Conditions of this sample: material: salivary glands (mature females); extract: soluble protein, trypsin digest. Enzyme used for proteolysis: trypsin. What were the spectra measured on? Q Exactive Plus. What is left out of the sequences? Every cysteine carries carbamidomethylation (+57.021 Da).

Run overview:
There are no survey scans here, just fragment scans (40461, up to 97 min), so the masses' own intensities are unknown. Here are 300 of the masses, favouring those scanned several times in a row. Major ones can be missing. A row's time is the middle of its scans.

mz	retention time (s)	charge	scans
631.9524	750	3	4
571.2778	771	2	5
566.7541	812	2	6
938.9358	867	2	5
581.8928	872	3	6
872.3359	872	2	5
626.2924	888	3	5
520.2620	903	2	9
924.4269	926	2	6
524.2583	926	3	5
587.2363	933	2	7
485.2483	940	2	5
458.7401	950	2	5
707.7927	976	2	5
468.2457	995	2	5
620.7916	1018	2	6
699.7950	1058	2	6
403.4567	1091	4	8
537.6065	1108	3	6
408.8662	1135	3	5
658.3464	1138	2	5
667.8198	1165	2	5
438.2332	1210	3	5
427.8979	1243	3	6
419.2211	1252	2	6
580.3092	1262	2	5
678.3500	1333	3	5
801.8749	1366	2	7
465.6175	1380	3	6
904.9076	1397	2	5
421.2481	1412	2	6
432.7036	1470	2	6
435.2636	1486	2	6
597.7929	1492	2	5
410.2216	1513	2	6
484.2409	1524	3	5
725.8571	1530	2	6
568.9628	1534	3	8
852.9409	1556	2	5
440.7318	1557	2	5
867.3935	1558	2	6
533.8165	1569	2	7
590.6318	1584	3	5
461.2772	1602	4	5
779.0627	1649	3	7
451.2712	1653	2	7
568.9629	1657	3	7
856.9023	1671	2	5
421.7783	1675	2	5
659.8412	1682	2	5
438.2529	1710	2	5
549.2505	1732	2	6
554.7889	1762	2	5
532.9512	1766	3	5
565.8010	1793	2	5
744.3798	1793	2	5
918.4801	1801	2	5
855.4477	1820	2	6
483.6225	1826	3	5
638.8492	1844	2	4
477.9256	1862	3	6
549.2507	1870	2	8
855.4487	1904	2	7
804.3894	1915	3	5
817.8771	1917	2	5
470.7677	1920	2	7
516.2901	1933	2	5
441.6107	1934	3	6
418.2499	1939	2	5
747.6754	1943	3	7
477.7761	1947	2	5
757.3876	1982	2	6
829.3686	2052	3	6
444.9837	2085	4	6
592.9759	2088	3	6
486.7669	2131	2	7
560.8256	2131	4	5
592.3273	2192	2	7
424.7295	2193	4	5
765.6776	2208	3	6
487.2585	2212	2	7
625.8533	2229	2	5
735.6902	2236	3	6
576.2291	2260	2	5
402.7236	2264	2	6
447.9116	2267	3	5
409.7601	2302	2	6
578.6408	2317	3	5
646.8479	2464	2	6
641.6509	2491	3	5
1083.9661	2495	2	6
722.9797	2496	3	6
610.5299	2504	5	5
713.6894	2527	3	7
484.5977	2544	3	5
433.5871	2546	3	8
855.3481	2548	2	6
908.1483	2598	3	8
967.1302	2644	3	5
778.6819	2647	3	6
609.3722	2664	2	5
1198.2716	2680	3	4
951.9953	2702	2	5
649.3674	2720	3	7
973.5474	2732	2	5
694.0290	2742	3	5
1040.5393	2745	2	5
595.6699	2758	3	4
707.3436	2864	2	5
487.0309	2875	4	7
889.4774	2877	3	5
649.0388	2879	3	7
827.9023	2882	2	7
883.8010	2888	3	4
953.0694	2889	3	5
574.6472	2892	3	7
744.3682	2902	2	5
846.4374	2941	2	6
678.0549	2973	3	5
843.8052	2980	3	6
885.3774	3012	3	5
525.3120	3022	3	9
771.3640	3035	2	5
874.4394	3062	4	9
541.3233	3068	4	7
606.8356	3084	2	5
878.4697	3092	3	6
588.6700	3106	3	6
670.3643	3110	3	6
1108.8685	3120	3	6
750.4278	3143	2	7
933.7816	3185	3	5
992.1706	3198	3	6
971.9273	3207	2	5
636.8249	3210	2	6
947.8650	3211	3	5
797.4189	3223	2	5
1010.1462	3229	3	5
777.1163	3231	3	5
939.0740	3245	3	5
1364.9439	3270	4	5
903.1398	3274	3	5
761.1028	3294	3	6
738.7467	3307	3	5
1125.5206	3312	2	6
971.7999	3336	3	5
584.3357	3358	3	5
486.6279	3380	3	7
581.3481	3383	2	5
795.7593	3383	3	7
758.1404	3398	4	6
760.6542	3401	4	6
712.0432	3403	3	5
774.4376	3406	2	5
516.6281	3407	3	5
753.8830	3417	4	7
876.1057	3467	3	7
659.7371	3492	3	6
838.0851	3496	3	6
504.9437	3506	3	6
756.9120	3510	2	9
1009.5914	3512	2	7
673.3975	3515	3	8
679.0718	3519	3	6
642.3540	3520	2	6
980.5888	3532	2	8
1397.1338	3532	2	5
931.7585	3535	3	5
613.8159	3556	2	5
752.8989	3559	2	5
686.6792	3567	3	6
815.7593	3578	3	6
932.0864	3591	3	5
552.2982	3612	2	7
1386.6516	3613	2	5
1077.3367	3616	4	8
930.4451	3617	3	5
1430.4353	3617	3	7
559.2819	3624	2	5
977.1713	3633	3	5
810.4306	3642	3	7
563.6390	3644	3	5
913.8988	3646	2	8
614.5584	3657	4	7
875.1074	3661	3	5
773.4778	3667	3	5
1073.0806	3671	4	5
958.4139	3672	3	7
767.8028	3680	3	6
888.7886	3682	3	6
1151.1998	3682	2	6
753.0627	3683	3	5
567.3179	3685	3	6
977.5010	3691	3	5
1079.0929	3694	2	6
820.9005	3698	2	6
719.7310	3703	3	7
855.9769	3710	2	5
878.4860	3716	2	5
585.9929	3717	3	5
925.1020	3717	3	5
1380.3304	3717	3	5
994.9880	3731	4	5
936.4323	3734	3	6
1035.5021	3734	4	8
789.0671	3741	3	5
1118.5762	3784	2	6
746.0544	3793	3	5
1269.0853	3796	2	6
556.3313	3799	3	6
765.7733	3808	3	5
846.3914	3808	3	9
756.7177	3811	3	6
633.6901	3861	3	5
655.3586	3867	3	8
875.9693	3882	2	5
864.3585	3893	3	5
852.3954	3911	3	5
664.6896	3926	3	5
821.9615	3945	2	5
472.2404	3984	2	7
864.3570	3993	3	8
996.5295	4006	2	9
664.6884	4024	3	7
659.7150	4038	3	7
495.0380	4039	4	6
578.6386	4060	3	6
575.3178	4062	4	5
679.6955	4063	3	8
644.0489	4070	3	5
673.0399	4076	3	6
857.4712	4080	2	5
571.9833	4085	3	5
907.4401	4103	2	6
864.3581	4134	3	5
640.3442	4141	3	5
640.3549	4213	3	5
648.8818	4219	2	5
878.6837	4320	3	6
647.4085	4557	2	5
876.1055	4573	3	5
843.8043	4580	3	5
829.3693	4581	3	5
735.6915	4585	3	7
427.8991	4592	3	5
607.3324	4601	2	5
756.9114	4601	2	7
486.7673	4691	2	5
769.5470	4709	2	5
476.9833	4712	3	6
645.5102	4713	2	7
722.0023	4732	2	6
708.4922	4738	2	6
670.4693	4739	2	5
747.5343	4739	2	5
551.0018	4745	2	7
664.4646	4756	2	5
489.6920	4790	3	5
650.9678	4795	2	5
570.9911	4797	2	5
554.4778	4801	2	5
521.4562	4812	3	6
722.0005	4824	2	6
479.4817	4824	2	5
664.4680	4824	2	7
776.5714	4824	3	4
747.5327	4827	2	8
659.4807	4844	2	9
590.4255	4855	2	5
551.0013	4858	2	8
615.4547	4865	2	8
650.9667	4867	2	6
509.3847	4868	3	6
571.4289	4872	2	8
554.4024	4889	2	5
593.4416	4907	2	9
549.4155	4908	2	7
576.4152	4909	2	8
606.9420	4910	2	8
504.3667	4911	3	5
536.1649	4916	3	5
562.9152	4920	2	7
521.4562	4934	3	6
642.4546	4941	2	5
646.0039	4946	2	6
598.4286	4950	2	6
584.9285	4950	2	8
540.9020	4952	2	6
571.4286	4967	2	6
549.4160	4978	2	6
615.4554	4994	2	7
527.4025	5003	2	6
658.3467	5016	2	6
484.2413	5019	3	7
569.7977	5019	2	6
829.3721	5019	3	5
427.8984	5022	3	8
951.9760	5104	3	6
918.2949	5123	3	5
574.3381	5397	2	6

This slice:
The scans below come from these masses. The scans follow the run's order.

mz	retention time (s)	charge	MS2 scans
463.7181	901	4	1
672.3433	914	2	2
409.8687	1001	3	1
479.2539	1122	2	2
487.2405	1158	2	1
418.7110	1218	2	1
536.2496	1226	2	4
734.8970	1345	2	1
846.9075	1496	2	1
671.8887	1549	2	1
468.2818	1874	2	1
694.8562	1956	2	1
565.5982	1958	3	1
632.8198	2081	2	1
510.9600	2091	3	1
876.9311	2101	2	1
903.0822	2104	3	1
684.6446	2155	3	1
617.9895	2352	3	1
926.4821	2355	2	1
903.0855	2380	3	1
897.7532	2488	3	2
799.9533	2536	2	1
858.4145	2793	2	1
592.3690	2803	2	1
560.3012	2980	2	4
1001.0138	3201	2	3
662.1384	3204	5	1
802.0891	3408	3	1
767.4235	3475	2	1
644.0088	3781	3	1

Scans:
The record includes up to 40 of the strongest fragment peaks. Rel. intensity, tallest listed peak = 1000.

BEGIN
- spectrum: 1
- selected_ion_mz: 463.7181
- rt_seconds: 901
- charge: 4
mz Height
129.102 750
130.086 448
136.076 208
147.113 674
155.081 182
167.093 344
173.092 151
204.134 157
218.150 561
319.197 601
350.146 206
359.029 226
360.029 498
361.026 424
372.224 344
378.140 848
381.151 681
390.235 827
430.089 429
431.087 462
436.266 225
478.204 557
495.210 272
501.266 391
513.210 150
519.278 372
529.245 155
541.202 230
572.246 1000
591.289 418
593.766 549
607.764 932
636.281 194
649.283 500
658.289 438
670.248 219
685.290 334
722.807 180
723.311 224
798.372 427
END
Assignment: EEHYEYR[+14.0157]PGASEATAK 25% / EEHYE[+14.0157]YRPGASEATAK 10%
Peak identities (top candidate): 378.140: b3-H2O | 390.235: y4 | 129.102: y1-H2O | 147.113: y1 | 319.197: y3 | 218.150: y2 | 130.086: y1-NH3 | 658.289: b11-H2O++ | 519.278: y5 | 372.224: y4-H2O | 541.202: b4-H2O | 723.311: b12-H2O++ 13C | 670.248: b5-H2O | 136.076: imm. Y | 722.807: b12-H2O++

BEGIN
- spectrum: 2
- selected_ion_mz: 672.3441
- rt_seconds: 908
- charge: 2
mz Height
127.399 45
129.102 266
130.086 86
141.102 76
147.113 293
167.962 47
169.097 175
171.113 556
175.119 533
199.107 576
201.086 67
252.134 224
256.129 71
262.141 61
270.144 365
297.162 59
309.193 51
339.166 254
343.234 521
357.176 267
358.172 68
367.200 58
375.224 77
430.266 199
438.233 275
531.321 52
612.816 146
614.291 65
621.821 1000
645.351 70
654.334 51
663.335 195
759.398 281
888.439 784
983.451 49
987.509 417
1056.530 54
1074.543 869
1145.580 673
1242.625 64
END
Assignment: TPASVENNTSPVK 99%
Peak identities: 621.821: y12++ | 1074.543: y10 | 888.439: y8 | 1145.580: y11 | 199.107: b2 | 171.113: a2 | 343.234: y3 | 987.509: y9 | 270.144: b3 | 147.113: y1 | 759.398: y7 | 438.233: b5-H2O | 357.176: b4 | 129.102: y1-H2O | 339.166: b4-H2O | 252.134: b3-H2O | 430.266: y4 | 663.335: prec-H2O++ | 169.097: internal PA | 612.816: y12-H2O++ | 130.086: y1-NH3 | 141.102: internal PA-CO | 256.129: internal PAS | 645.351: y6 | 1242.625: y12 | 1056.530: y10-H2O

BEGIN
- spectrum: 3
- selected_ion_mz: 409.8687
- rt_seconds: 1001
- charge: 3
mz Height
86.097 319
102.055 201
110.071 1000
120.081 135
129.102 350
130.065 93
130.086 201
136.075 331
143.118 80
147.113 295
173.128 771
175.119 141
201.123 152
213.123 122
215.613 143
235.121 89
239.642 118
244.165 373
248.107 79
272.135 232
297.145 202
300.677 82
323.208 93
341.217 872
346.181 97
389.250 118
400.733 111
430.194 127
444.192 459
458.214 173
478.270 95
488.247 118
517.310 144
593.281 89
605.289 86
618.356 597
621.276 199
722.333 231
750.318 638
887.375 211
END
Assignment: RN[+0.9840]WYEHPPK 99%
Peak identities: 110.071: imm. H | 341.217: y3 | 750.318: b5 | 444.192: b6++ | 244.165: y2 | 129.102: y1-H2O | 136.075: imm. Y | 147.113: y1 | 272.135: b2 | 887.375: b6 | 102.055: imm. E | 130.086: y1-NH3 | 621.276: b4 | 458.214: b3 | 239.642: y4++ | 323.208: y3-H2O | 593.281: a4

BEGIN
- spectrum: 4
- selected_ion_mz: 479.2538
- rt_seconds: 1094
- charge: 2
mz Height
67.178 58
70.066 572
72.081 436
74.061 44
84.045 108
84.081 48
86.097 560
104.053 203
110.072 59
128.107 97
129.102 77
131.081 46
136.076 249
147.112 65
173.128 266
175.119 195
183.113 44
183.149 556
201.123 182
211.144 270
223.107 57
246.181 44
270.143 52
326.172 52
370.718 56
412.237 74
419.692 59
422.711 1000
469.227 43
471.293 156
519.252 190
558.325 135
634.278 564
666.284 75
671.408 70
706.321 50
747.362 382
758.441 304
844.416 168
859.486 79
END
Assignment: LPIDTQDR 98%
Peak identities: 422.711: y7++ | 70.066: imm. P | 634.278: y5 | 86.097: imm. L/I | 183.149: a2 | 747.362: y6 | 211.144: b2 | 175.119: y1 | 519.252: y4 | 844.416: y7 | 84.045: imm. Q-NH3 | 326.172: internal PID | 74.061: imm. T
Probably co-isolated: VTSISPGAVK (2+, m/z 479.78): 147.112: y1 | 201.123: b2 | 246.181: y2 | 471.293: y5 | 558.325: y6 | 671.408: y7 | 758.441: y8 | 859.486: y9

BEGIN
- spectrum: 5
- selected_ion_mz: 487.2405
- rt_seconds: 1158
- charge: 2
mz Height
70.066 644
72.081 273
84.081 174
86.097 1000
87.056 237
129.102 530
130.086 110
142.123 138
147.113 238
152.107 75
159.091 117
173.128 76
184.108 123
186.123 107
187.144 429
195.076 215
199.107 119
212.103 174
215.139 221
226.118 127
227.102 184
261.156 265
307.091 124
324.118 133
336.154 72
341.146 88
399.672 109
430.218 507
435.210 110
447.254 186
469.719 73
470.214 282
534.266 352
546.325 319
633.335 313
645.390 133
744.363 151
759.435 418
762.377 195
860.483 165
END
Assignment: NPEVSWNK 99%
Peak identities: 70.066: imm. P | 129.102: y1-H2O | 430.218: y7++ | 534.266: y4 | 633.335: y5 | 72.081: imm. V | 261.156: y2 | 147.113: y1 | 87.056: a1 | 195.076: b2-NH3 | 762.377: y6 | 227.102: internal PE | 84.081: imm. K-NH3 | 212.103: b2 | 744.363: y6-H2O | 324.118: b3-NH3 | 184.108: a2 | 199.107: internal PE-CO | 159.091: imm. W | 130.086: y1-NH3 | 341.146: b3

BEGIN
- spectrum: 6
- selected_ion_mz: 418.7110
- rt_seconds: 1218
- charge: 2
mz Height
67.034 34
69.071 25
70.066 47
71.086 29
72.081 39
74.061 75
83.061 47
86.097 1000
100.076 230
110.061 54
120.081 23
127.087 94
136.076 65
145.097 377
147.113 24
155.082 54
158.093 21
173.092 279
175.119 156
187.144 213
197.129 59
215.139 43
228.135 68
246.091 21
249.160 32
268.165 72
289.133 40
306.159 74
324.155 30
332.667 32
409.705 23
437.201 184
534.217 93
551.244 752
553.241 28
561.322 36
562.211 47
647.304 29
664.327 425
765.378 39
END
Assignment: ATINMMR 99%
Peak identities: 86.097: imm. L/I | 551.244: y4 | 664.327: y5 | 145.097: a2 | 173.092: b2 | 187.144: internal TI-CO | 437.201: y3 | 175.119: y1 | 534.217: y4-NH3 | 74.061: imm. T | 306.159: y2 | 268.165: b3-H2O | 228.135: internal IN | 197.129: internal TI-H2O | 155.082: b2-H2O | 215.139: internal TI | 289.133: y2-NH3 | 765.378: y6 | 332.667: y5++ | 324.155: y5-NH3++ | 647.304: y5-NH3 | 409.705: prec-H2O++ | 158.093: y1-NH3 | 246.091: internal NM

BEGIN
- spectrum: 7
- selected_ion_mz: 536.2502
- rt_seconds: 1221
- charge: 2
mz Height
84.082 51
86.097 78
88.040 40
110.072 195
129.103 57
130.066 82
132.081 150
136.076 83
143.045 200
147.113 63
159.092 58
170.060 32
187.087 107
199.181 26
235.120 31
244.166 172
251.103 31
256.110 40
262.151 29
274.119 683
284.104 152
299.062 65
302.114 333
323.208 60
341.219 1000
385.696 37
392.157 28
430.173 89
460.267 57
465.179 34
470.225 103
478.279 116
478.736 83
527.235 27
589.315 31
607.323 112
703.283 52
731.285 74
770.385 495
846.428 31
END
Relative to scan 3, this peptide measures about 156.10 Da lighter. The peaks in common include that scan's y1, y2 and y3. Moved by the same mass: that scan's b3 to 302.114 (b2 here), b4 to 465.179 (b3 here), b6 to 731.285 (b5 here).
Assignment: N[+0.9840]WYEHPPK 99%
Peak identities: 341.219: y3 | 274.119: a2 | 770.385: y6 | 302.114: b2 | 110.072: imm. H | 244.166: y2 | 284.104: b2-H2O | 478.279: y4 | 607.323: y5 | 470.225: y7-NH3++ | 430.173: internal YEH | 136.076: imm. Y | 478.736: y7++ | 731.285: b5 | 147.113: y1 | 323.208: y3-H2O | 159.092: imm. W | 129.103: y1-H2O | 460.267: y4-H2O | 703.283: a5 | 84.082: imm. K-NH3 | 88.040: a1 | 385.696: y6++ | 465.179: b3 | 235.120: internal HP | 589.315: y5-H2O

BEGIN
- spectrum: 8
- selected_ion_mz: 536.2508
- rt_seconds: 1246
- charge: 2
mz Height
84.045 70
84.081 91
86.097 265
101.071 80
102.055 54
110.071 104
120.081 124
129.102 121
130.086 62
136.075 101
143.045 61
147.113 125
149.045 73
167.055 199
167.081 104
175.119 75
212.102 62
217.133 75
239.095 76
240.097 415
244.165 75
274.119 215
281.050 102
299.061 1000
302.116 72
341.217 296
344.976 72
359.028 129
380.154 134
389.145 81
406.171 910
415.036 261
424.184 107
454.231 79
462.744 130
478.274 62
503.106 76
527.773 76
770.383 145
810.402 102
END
Same precursor as scan 7 and at about the same time. The peaks in common include that scan's b2, y1, y2, y3, y4 and y6.
Assignment: N[+0.9840]WYEHPPK 98%
Peak identities: 341.217: y3 | 274.119: a2 | 770.383: y6 | 147.113: y1 | 129.102: y1-H2O | 110.071: imm. H | 136.075: imm. Y | 84.081: imm. K-NH3 | 244.165: y2 | 302.116: b2 | 84.045: imm. E-H2O | 478.274: y4 | 130.086: y1-NH3 | 102.055: imm. E

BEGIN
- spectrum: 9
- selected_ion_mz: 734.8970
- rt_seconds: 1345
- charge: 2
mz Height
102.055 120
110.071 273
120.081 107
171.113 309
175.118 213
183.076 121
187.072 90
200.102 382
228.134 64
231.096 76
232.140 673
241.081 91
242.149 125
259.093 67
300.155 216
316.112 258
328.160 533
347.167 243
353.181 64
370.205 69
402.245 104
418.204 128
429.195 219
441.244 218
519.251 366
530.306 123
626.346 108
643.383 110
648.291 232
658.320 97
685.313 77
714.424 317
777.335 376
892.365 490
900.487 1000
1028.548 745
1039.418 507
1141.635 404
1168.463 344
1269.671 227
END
Assignment: AQQLQGEALQQVR 99%
Peak identities: 900.487: y8 | 1028.548: y9 | 328.160: b3 | 1141.635: y10 | 200.102: b2 | 714.424: y6 | 1269.671: y11 | 441.244: b4 | 175.118: y1 | 242.149: internal QL | 530.306: y4 | 183.076: b2-NH3 | 102.055: imm. E | 643.383: y5 | 626.346: y11-H2O++ | 402.245: y3 | 187.072: internal GE | 370.205: internal QQL | 228.134: internal QV
Probably co-isolated: LGEEFDEETADGR (2+, m/z 734.31): 171.113: b2 | 232.140: y2 | 300.155: b3 | 347.167: y3 | 418.204: y4 | 429.195: b4 | 519.251: y5 | 648.291: y6 | 777.335: y7 | 892.365: y8

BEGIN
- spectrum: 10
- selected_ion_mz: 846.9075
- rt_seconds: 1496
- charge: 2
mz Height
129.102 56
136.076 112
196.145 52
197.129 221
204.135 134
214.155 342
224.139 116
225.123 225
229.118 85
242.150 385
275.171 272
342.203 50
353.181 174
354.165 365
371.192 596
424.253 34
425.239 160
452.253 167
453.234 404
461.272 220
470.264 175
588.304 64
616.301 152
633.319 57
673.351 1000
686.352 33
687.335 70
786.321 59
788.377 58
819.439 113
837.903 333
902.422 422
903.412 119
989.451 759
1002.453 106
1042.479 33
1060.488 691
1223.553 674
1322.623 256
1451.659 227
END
Assignment: QLEVYASGGDPDSVAGK 99%
Peak identities: 673.351: y7 | 989.451: y11 | 1060.488: y12 | 1223.553: y13 | 371.192: b3 | 902.422: y10 | 453.234: b4-NH3 | 242.150: b2 | 354.165: b3-NH3 | 214.155: a2 | 837.903: prec-H2O++ | 275.171: y3 | 1322.623: y14 | 1451.659: y15 | 225.123: b2-NH3 | 461.272: y5 | 470.264: b4 | 353.181: b3-H2O | 452.253: b4-H2O | 616.301: b5-NH3 | 204.135: y2 | 224.139: b2-H2O | 136.076: imm. Y | 1002.453: b10-H2O | 229.118: internal EV | 687.335: b6-NH3 | 788.377: y8 | 633.319: b5 | 129.102: y1-H2O | 342.203: internal LEV | 686.352: b6-H2O | 1042.479: y12-H2O

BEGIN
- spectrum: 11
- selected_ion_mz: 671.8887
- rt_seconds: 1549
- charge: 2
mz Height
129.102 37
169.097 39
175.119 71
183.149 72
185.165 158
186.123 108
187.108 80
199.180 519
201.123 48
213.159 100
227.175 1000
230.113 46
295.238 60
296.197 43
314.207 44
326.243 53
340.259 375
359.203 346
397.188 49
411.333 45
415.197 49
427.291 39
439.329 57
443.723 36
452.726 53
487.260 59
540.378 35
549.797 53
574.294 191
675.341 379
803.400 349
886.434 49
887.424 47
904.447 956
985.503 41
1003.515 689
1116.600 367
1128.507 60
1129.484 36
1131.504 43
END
Assignment: LLIVTQTSQPSR 99%
Peak identities: 227.175: b2 | 904.447: y8 | 1003.515: y9 | 199.180: a2 | 675.341: y6 | 340.259: b3 | 1116.600: y10 | 803.400: y7 | 359.203: y3 | 574.294: y5 | 185.165: internal IV-CO | 213.159: internal IV | 175.119: y1 | 487.260: y4 | 439.329: b4 | 452.726: y8++ | 326.243: internal LIV | 549.797: y10-H2O++ | 886.434: y8-H2O | 201.123: internal VT | 887.424: y8-NH3 | 230.113: internal TQ | 411.333: a4 | 314.207: internal IVT | 296.197: internal IVT-H2O | 985.503: y9-H2O | 427.291: internal LIVT | 443.723: y8-H2O++ | 540.378: b5

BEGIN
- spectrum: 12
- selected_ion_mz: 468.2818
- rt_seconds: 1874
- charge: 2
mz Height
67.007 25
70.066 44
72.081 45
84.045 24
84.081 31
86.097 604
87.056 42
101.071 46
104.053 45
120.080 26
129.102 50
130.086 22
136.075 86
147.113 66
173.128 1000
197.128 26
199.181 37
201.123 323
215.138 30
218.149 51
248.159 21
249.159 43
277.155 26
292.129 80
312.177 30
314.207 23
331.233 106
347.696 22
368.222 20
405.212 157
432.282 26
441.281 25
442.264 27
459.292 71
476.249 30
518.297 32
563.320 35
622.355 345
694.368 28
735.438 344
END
Assignment: LSLQYALK 55%
Peak identities: 173.128: a2 | 86.097: imm. L/I | 622.355: y5 | 735.438: y6 | 201.123: b2 | 405.212: internal LQY | 331.233: y3 | 136.075: imm. Y | 292.129: internal QY | 147.113: y1 | 129.102: y1-H2O | 101.071: imm. Q | 84.081: imm. K-NH3 | 476.249: internal LQYA | 442.264: b4 | 84.045: imm. Q-NH3 | 314.207: b3 | 130.086: y1-NH3 | 368.222: y6++

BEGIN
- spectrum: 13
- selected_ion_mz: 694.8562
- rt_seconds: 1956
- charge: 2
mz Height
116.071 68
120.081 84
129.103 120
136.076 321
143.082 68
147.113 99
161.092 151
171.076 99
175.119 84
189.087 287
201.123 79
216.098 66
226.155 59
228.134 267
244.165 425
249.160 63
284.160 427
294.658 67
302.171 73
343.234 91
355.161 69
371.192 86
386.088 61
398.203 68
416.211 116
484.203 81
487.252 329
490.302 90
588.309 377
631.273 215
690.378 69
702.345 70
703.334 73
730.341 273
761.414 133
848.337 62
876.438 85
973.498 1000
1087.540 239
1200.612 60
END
Assignment: STLNPDAAEFVPK 99%
Peak identities: 973.498: y9 | 284.160: b3-H2O | 244.165: y2 | 487.252: y9++ | 189.087: b2 | 228.134: internal LN | 1087.540: y10 | 631.273: internal PDAAEF | 161.092: a2 | 761.414: y7 | 129.103: y1-H2O | 416.211: b4 | 147.113: y1 | 171.076: b2-H2O | 343.234: y3 | 490.302: y4 | 876.438: y8 | 120.081: imm. F | 484.203: internal PDAAE | 302.171: b3 | 355.161: internal PDAA | 690.378: y6 | 398.203: b4-H2O | 143.082: internal AA | 226.155: y2-H2O

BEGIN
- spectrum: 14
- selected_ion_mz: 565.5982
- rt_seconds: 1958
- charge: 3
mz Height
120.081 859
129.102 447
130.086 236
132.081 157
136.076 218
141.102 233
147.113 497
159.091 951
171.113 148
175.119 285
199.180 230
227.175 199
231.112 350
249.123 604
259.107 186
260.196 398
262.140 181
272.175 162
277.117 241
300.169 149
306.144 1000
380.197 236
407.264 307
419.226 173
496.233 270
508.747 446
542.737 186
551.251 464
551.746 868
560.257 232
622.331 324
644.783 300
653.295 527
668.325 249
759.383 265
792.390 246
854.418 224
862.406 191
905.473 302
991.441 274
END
Assignment: EFLWQEGHTAYADK 99%
Peak identities: 306.144: internal AYA | 159.091: imm. W | 551.746: y10-NH3++ | 120.081: imm. F | 249.123: a2 | 653.295: y11++ | 147.113: y1 | 551.251: y10-H2O++ | 129.102: y1-H2O | 644.783: y11-NH3++ | 991.441: y9 | 496.233: y4 | 668.325: y6 | 277.117: b2 | 130.086: y1-NH3 | 560.257: y10++ | 136.076: imm. Y | 862.406: y8 | 259.107: b2-H2O | 262.140: y2 | 272.175: internal LW-CO | 300.169: internal LW

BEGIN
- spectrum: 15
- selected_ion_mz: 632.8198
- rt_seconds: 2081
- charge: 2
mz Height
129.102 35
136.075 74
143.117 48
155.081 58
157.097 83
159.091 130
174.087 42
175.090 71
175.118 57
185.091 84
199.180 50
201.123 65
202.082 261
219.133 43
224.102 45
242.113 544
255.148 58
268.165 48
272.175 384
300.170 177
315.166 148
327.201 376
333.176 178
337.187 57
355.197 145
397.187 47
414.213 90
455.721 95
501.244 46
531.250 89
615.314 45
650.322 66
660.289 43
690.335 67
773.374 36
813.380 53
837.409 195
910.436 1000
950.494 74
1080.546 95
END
Assignment: SPGLPYTWTSR 99%
Peak identities: 910.436: y7 | 242.113: b3 | 327.201: a4 | 355.197: b4 | 159.091: imm. W | 455.721: y7++ | 1080.546: y9 | 185.091: b2 | 157.097: a2 | 136.075: imm. Y | 650.322: y5 | 155.081: internal PG | 337.187: b4-H2O | 175.118: y1 | 813.380: y6 | 268.165: internal PGL | 615.314: b6 | 224.102: b3-H2O

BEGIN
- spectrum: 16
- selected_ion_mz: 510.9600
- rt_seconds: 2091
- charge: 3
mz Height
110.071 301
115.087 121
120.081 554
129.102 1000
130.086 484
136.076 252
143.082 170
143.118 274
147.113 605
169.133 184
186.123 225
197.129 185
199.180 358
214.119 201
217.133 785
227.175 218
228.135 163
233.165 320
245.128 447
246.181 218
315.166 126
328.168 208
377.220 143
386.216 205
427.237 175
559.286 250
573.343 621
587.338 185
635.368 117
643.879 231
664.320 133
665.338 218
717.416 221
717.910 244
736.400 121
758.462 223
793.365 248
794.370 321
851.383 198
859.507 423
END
Assignment: PFLNSLTGKPVMVK 99%
Peak identities: 129.102: y1-H2O | 217.133: a2 | 573.343: y5 | 147.113: y1 | 120.081: imm. F | 130.086: y1-NH3 | 245.128: b2 | 859.507: y8 | 559.286: b5 | 643.879: y12++ | 186.123: internal GK | 758.462: y7 | 717.416: y13++ | 246.181: y2 | 328.168: internal PVM | 197.129: internal PV | 587.338: y11++ | 169.133: internal PV-CO | 427.237: internal PVMV | 228.135: internal LN | 377.220: y3 | 315.166: internal LNS | 635.368: y12-NH3++

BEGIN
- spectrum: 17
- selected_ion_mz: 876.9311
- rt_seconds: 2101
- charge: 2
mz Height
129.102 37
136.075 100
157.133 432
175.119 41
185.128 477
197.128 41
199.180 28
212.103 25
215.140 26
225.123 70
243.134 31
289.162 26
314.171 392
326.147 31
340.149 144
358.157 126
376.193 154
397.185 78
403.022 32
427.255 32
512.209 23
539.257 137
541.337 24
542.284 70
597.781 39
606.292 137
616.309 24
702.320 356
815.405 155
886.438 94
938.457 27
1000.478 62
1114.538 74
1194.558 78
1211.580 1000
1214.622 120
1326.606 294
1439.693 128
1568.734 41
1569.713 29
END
Assignment: AIELDPNNAIYYSNR 99%
Peak identities: 1211.580: y10 | 185.128: b2 | 157.133: a2 | 314.171: b3 | 702.320: y5 | 1326.606: y11 | 815.405: y6 | 376.193: y3 | 539.257: y4 | 606.292: y10++ | 1439.693: y12 | 136.075: imm. Y | 886.438: y7 | 397.185: internal PNNA | 1194.558: y10-NH3 | 542.284: b5 | 225.123: internal IE-H2O | 1000.478: y8 | 1568.734: y13 | 175.119: y1 | 597.781: y10-NH3++ | 427.255: b4 | 326.147: internal PNN | 243.134: internal IE | 938.457: b9 | 215.140: internal IE-CO | 289.162: y2 | 212.103: internal PN

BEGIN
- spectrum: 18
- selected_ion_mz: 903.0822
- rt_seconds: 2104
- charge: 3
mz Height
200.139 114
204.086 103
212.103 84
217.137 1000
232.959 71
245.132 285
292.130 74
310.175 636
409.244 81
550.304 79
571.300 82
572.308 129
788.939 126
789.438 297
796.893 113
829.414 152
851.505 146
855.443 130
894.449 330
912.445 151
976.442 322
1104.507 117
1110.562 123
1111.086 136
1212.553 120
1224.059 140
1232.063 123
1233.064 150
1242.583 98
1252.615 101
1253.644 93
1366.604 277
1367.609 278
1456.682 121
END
Assignment: MLSATTHIGSENVDFQM[+15.9949]EQYVYK 99%
Peak identities: 217.137: a2 | 310.175: y2 | 894.449: b9-H2O | 976.442: y7 | 245.132: b2 | 1367.609: y10 13C | 1366.604: y10 | 829.414: y6 | 912.445: y7-CH4SO | 855.443: b8 | 572.308: y4 | 1232.063: y21++ | 1456.682: b14 | 1104.507: y8 | 1242.583: b12 | 409.244: y3 | 292.130: internal QY

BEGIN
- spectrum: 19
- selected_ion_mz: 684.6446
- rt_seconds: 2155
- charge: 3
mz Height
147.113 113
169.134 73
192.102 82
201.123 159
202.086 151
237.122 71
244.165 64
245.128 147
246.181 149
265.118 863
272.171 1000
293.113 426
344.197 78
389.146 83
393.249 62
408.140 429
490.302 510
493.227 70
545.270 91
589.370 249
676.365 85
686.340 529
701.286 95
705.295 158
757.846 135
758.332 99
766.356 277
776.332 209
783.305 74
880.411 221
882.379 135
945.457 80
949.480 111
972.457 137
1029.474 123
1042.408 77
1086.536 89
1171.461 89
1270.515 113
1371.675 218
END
Assignment: YEDICPSTHNMDVPFVK 99%
Peak identities: 265.118: a2 | 686.340: y12++ | 490.302: y4 | 408.140: b3 | 293.113: b2 | 766.356: y13++ | 589.370: y5 | 880.411: y15++ | 1371.675: y12 | 246.181: y2 | 245.128: internal PF | 757.846: y13-NH3++ | 147.113: y1 | 949.480: y8 | 1086.536: y9 | 389.146: internal DIC | 344.197: internal VPF | 393.249: y3

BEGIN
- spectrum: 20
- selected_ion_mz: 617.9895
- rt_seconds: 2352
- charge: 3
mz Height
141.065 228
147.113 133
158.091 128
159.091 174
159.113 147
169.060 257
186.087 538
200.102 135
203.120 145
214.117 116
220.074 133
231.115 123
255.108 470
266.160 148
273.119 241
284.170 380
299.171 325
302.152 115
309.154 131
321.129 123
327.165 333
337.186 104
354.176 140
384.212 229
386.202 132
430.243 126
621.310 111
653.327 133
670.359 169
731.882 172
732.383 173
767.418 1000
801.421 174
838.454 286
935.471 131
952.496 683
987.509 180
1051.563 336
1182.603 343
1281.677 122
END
Assignment: ANSVQAVMVNAPSWIHK 99%
Peak identities: 767.418: y6 | 952.496: y8 | 186.087: b2 | 255.108: b3-H2O | 284.170: y2 | 1051.563: y9 | 299.171: internal VQA | 838.454: y7 | 169.060: b2-NH3 | 273.119: b3 | 384.212: y6++ | 159.091: imm. W | 732.383: y13-H2O++ 13C | 731.882: y13-H2O++ | 266.160: y2-H2O | 203.120: internal VM-CO | 354.176: b4-H2O | 200.102: internal QA | 147.113: y1 | 653.327: b7-NH3 | 386.202: internal SVQA | 935.471: y8-NH3 | 158.091: a2 | 231.115: internal VM | 1281.677: y11 | 214.117: internal VN | 302.152: internal AVM | 621.310: internal PSWIH

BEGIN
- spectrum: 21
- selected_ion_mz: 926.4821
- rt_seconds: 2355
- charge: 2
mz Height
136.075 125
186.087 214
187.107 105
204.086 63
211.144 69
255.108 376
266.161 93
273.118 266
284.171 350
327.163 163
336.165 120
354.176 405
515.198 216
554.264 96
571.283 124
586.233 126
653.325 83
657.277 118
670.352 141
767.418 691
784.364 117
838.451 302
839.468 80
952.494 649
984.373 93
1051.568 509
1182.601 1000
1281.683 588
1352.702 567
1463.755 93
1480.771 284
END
The same neutral mass as scan 20, at another charge and at about the same time. Recurring here: that scan's b2, b3, y2, y6, y7, y8, y9 and y11.
Assignment: ANSVQAVMVNAPSWIHK 99%
Peak identities: 1182.601: b12 | 767.418: y6 | 952.494: y8 | 1281.683: y11 | 1352.702: y12 | 1051.568: y9 | 354.176: b4-H2O | 255.108: b3-H2O | 284.171: y2 | 838.451: y7 | 1480.771: y13 | 273.118: b3 | 186.087: b2 | 670.352: b7 | 571.283: b6 | 784.364: b8-NH3 | 187.107: internal SV | 554.264: b6-NH3 | 1463.755: y13-NH3 | 266.161: y2-H2O | 653.325: b7-NH3

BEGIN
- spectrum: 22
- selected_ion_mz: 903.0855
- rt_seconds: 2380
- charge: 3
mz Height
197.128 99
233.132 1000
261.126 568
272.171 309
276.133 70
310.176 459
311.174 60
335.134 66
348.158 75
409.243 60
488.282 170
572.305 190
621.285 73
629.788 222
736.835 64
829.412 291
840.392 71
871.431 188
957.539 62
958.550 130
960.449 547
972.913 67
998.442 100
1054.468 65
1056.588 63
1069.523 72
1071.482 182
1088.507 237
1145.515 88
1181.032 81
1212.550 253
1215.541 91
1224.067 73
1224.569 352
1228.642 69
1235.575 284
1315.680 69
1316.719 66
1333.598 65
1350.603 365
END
Same precursor as scan 18, but 5 min later. A modification may sit on another residue here, which would move the fragments between the two sites. Shared peaks include that scan's y2, y3, y4 and y6.
Assignment: M[+15.9949]LSATTHIGSENVDFQMEQYVYK 99%
Peak identities: 233.132: a2 | 261.126: b2 | 960.449: y7 | 310.176: y2 | 1350.603: y10 | 829.412: y6 | 1235.575: y9 | 1088.507: y8 | 629.788: b12++ | 572.305: y4 | 871.431: b8 | 1071.482: y8-NH3 | 197.128: b2-CH4SO | 1215.541: y21-NH3++ | 348.158: b3 | 1224.067: y21++ | 621.285: b6 | 276.133: internal FQ | 736.835: b14++ | 409.243: y3

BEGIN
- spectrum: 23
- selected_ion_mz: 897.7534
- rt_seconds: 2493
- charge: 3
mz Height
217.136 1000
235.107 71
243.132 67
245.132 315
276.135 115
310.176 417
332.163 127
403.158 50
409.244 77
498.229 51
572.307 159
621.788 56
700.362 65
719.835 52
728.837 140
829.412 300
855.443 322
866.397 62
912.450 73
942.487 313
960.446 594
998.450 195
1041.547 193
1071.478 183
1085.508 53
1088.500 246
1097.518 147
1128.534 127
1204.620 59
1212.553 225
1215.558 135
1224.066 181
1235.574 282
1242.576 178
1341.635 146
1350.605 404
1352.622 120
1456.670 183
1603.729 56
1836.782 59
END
Compared with scan 18, the neutral mass is about 15.99 Da lighter. Shared peaks include scan 18's b2, b8, b12, b14, y2, y3, y4 and y6. Moved by the same mass, divided by the ion's charge: that scan's y7 to 960.446, y8 to 1088.500, y10 to 1350.605, y21++ to 1224.066.
Assignment: MLSATTHIGSENVDFQMEQYVYK 99%
Peak identities: 217.136: a2 | 960.446: y7 | 310.176: y2 | 1350.605: y10 | 855.443: b8 | 245.132: b2 | 829.412: y6 | 1235.574: y9 | 1088.500: y8 | 1071.478: y8-NH3 | 1456.670: b14 | 1224.066: y21++ | 1242.576: b12 | 572.307: y4 | 1341.635: b13 | 728.837: b14++ | 1215.558: y21-NH3++ | 332.163: b3 | 1128.534: b11 | 276.135: internal FQ | 409.244: y3 | 912.450: b9 | 700.362: y5 | 866.397: b16++ | 1836.782: y15 | 1603.729: b15 | 621.788: b12++ | 1085.508: y18-H2O++ | 719.835: b14-H2O++

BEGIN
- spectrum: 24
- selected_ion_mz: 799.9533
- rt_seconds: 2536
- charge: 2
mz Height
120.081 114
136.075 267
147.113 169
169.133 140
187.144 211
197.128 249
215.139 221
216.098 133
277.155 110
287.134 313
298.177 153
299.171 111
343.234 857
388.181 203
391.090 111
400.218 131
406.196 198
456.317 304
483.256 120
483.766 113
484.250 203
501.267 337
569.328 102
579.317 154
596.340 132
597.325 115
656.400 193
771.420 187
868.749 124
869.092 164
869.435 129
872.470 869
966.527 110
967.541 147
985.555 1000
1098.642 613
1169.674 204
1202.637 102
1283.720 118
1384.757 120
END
Assignment: LTTNALLTDAELPVK 99%
Peak identities: 985.555: y9 | 872.470: y8 | 343.234: y3 | 1098.642: y10 | 501.267: b5 | 287.134: internal TNA | 456.317: y4 | 197.128: b2-H2O | 215.139: b2 | 187.144: a2 | 1169.674: y11 | 388.181: internal TTNA | 656.400: y6 | 771.420: y7 | 147.113: y1 | 298.177: b3-H2O | 967.541: y9-H2O | 216.098: internal TN | 596.340: b6-H2O | 400.218: internal TNAL | 483.256: b5-H2O | 1384.757: y13 | 1283.720: y12 | 597.325: b6-NH3 | 299.171: internal NAL

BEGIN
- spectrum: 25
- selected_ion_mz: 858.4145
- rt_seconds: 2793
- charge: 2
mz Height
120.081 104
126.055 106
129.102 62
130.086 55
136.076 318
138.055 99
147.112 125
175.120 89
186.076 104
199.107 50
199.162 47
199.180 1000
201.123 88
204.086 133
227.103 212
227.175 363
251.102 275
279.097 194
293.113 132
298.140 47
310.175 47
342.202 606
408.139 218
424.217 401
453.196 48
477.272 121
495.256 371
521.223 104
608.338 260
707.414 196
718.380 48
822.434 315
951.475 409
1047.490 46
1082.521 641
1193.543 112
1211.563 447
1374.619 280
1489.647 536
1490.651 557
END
Assignment: LLDYEMEDVLAGGYK 99%
Peak identities: 199.180: a2 | 1082.521: y10 | 342.202: b3 | 1490.651: y13 13C | 1489.647: y13 | 1211.563: y11 | 951.475: y9 | 424.217: y4 | 495.256: y5 | 227.175: b2 | 136.076: imm. Y | 822.434: y8 | 1374.619: y12 | 251.102: internal DY-CO | 608.338: y6 | 408.139: internal DYE | 707.414: y7 | 279.097: internal DY | 293.113: internal YE | 147.112: y1 | 1193.543: y11-H2O | 521.223: internal LDYE | 129.102: y1-H2O | 130.086: y1-NH3 | 310.175: y2

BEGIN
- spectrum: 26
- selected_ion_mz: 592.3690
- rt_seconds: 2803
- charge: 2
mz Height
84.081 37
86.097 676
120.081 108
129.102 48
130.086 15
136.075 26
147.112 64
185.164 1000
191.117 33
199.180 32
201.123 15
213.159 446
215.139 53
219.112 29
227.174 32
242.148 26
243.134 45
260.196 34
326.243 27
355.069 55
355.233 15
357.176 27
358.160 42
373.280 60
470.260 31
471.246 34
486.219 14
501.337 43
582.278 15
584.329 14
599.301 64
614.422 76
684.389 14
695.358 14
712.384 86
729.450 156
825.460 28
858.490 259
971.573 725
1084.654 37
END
Assignment: VILEDLQLLK 99%
Peak identities: 185.164: a2 | 971.573: y8 | 86.097: imm. L/I | 213.159: b2 | 858.490: y7 | 729.450: y6 | 614.422: y5 | 147.112: y1 | 373.280: y3 | 215.139: internal LE-CO | 129.102: y1-H2O | 243.134: internal LE | 501.337: y4 | 358.160: internal LED | 1084.654: y9 | 84.081: imm. K-NH3 | 471.246: internal ILED | 260.196: y2 | 199.180: internal IL-CO | 227.174: internal IL | 470.260: internal DLQL | 326.243: b3 | 357.176: internal DLQ | 242.148: internal LQ | 130.086: y1-NH3 | 355.233: internal LQL | 486.219: internal EDLQ

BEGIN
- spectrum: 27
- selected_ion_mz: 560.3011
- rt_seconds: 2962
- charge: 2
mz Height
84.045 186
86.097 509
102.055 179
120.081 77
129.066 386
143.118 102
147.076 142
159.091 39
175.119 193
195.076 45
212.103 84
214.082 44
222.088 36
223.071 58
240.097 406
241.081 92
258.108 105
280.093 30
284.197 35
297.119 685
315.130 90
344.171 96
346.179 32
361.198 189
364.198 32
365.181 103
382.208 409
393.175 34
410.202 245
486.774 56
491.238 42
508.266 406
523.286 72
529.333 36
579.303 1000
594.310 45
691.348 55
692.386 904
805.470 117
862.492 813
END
Assignment: EQGLLAFWR 99%
Peak identities: 579.303: y4 | 692.386: y5 | 862.492: y7 | 297.119: b3-H2O | 86.097: imm. L/I | 240.097: b2-H2O | 508.266: y3 | 410.202: b4-H2O | 175.119: y1 | 361.198: y2 | 84.045: imm. E-H2O | 102.055: a1 | 805.470: y6 | 258.108: b2 | 344.171: y2-NH3 | 241.081: b2-NH3 | 315.130: b3 | 120.081: imm. F | 523.286: b5-H2O | 491.238: y3-NH3 | 159.091: imm. W | 284.197: internal GLL

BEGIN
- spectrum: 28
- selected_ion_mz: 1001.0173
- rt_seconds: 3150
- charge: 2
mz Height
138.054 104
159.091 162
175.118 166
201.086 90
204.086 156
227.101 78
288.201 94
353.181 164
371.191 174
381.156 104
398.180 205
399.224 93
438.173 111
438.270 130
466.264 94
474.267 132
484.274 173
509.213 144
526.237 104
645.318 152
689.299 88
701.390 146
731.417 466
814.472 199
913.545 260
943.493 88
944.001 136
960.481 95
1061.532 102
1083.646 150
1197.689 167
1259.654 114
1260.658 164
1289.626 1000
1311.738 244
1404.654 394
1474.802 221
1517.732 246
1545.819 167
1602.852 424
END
Assignment: EAIGLLDPMTNDPVNFVR 90%
Peak identities: 1289.626: y11 | 731.417: y6 | 1404.654: y12 | 1517.732: y13 | 371.191: b4 | 484.274: b5 | 175.118: y1 | 353.181: b4-H2O | 645.318: y11++ | 1061.532: y9 | 960.481: y8 | 466.264: b5-H2O | 399.224: internal GLLD | 201.086: b2

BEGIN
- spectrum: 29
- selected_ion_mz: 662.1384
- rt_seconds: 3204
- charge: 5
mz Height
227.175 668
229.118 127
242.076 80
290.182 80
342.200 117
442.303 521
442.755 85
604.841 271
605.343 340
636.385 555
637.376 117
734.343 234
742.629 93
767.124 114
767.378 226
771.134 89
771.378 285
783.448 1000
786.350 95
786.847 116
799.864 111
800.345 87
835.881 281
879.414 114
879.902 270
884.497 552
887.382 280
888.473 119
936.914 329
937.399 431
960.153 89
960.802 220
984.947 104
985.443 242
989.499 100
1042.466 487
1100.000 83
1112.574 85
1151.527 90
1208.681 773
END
Assignment: LLDSGADYLHLDVMDGHFVPNITFGHPVVK 90%
Peak identities: 783.448: y7 | 1208.681: y11 | 227.175: b2 | 636.385: y6 | 884.497: y8 | 442.303: y4 | 605.343: y11++ 13C | 604.841: y11++ | 229.118: internal LD | 342.200: b3 | 960.153: y26+++ | 442.755: y8++ | 290.182: y5++

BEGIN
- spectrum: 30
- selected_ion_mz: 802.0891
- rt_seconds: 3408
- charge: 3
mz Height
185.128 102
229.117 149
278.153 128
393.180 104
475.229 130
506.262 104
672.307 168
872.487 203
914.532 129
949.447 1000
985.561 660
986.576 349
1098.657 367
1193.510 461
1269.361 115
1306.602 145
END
Assignment: ALFSKPDLLLLDEPTNMLDMK 90%
Peak identities: 949.447: y8 | 985.561: b9 | 1193.510: y10 | 1098.657: b10 | 872.487: b8 | 229.117: internal DL | 1306.602: y11 | 475.229: y8++ | 278.153: y2 | 393.180: y3 | 506.262: y4 | 185.128: b2

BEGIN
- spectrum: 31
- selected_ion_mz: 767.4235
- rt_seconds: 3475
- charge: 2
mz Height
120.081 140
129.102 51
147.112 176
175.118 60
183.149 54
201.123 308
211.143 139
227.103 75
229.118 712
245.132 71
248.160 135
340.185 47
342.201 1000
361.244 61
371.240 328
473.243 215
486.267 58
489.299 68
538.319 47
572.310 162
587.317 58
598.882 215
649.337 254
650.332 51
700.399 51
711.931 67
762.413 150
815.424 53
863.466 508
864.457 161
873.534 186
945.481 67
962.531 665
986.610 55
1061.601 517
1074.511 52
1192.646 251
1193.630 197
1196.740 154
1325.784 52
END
Assignment: DLLMVVTLCQLTK 99%
Peak identities: 342.201: b3 | 229.118: b2 | 962.531: y8 | 1061.601: y9 | 863.466: y7 | 201.123: a2 | 649.337: y5 | 1192.646: y10 | 473.243: b4 | 147.112: y1 | 572.310: b5 | 762.413: y6 | 248.160: y2 | 245.132: internal LM | 489.299: y4 | 361.244: y3 | 129.102: y1-H2O

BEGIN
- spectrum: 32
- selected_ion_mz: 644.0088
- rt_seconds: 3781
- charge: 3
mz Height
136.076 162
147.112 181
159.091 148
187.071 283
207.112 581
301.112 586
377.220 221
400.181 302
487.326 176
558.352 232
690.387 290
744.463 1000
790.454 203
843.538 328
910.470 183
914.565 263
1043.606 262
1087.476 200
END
Assignment: GENVATSEVEAVVSAVAGLK 99%
Peak identities: 744.463: y8 | 301.112: b3 | 843.538: y9 | 400.181: b4 | 187.071: b2 | 914.565: y10 | 1043.606: y11 | 558.352: y6 | 1087.476: b11 | 147.112: y1 | 487.326: y5

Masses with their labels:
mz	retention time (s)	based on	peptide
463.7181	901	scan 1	EEHYEYR[+14.0157]PGASEATAK (only a guess)
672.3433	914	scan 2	TPASVENNTSPVK
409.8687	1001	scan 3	RN[+0.9840]WYEHPPK
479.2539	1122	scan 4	LPIDTQDR
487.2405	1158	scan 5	NPEVSWNK
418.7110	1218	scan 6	ATINMMR
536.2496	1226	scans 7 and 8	N[+0.9840]WYEHPPK
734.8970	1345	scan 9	AQQLQGEALQQVR
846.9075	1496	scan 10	QLEVYASGGDPDSVAGK
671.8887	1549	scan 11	LLIVTQTSQPSR
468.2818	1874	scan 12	LSLQYALK (uncertain)
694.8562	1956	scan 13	STLNPDAAEFVPK
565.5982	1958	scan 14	EFLWQEGHTAYADK
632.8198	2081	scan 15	SPGLPYTWTSR
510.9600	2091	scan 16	PFLNSLTGKPVMVK
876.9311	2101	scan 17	AIELDPNNAIYYSNR
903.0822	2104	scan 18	MLSATTHIGSENVDFQM[+15.9949]EQYVYK
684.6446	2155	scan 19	YEDICPSTHNMDVPFVK
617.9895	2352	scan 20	ANSVQAVMVNAPSWIHK
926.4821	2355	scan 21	ANSVQAVMVNAPSWIHK
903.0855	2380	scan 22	M[+15.9949]LSATTHIGSENVDFQMEQYVYK
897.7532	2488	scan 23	MLSATTHIGSENVDFQMEQYVYK
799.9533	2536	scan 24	LTTNALLTDAELPVK
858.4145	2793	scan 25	LLDYEMEDVLAGGYK
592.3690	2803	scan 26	VILEDLQLLK
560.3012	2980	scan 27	EQGLLAFWR
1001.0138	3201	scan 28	EAIGLLDPMTNDPVNFVR
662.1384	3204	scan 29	LLDSGADYLHLDVMDGHFVPNITFGHPVVK
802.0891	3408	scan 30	ALFSKPDLLLLDEPTNMLDMK
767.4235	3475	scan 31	DLLMVVTLCQLTK
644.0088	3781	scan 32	GENVATSEVEAVVSAVAGLK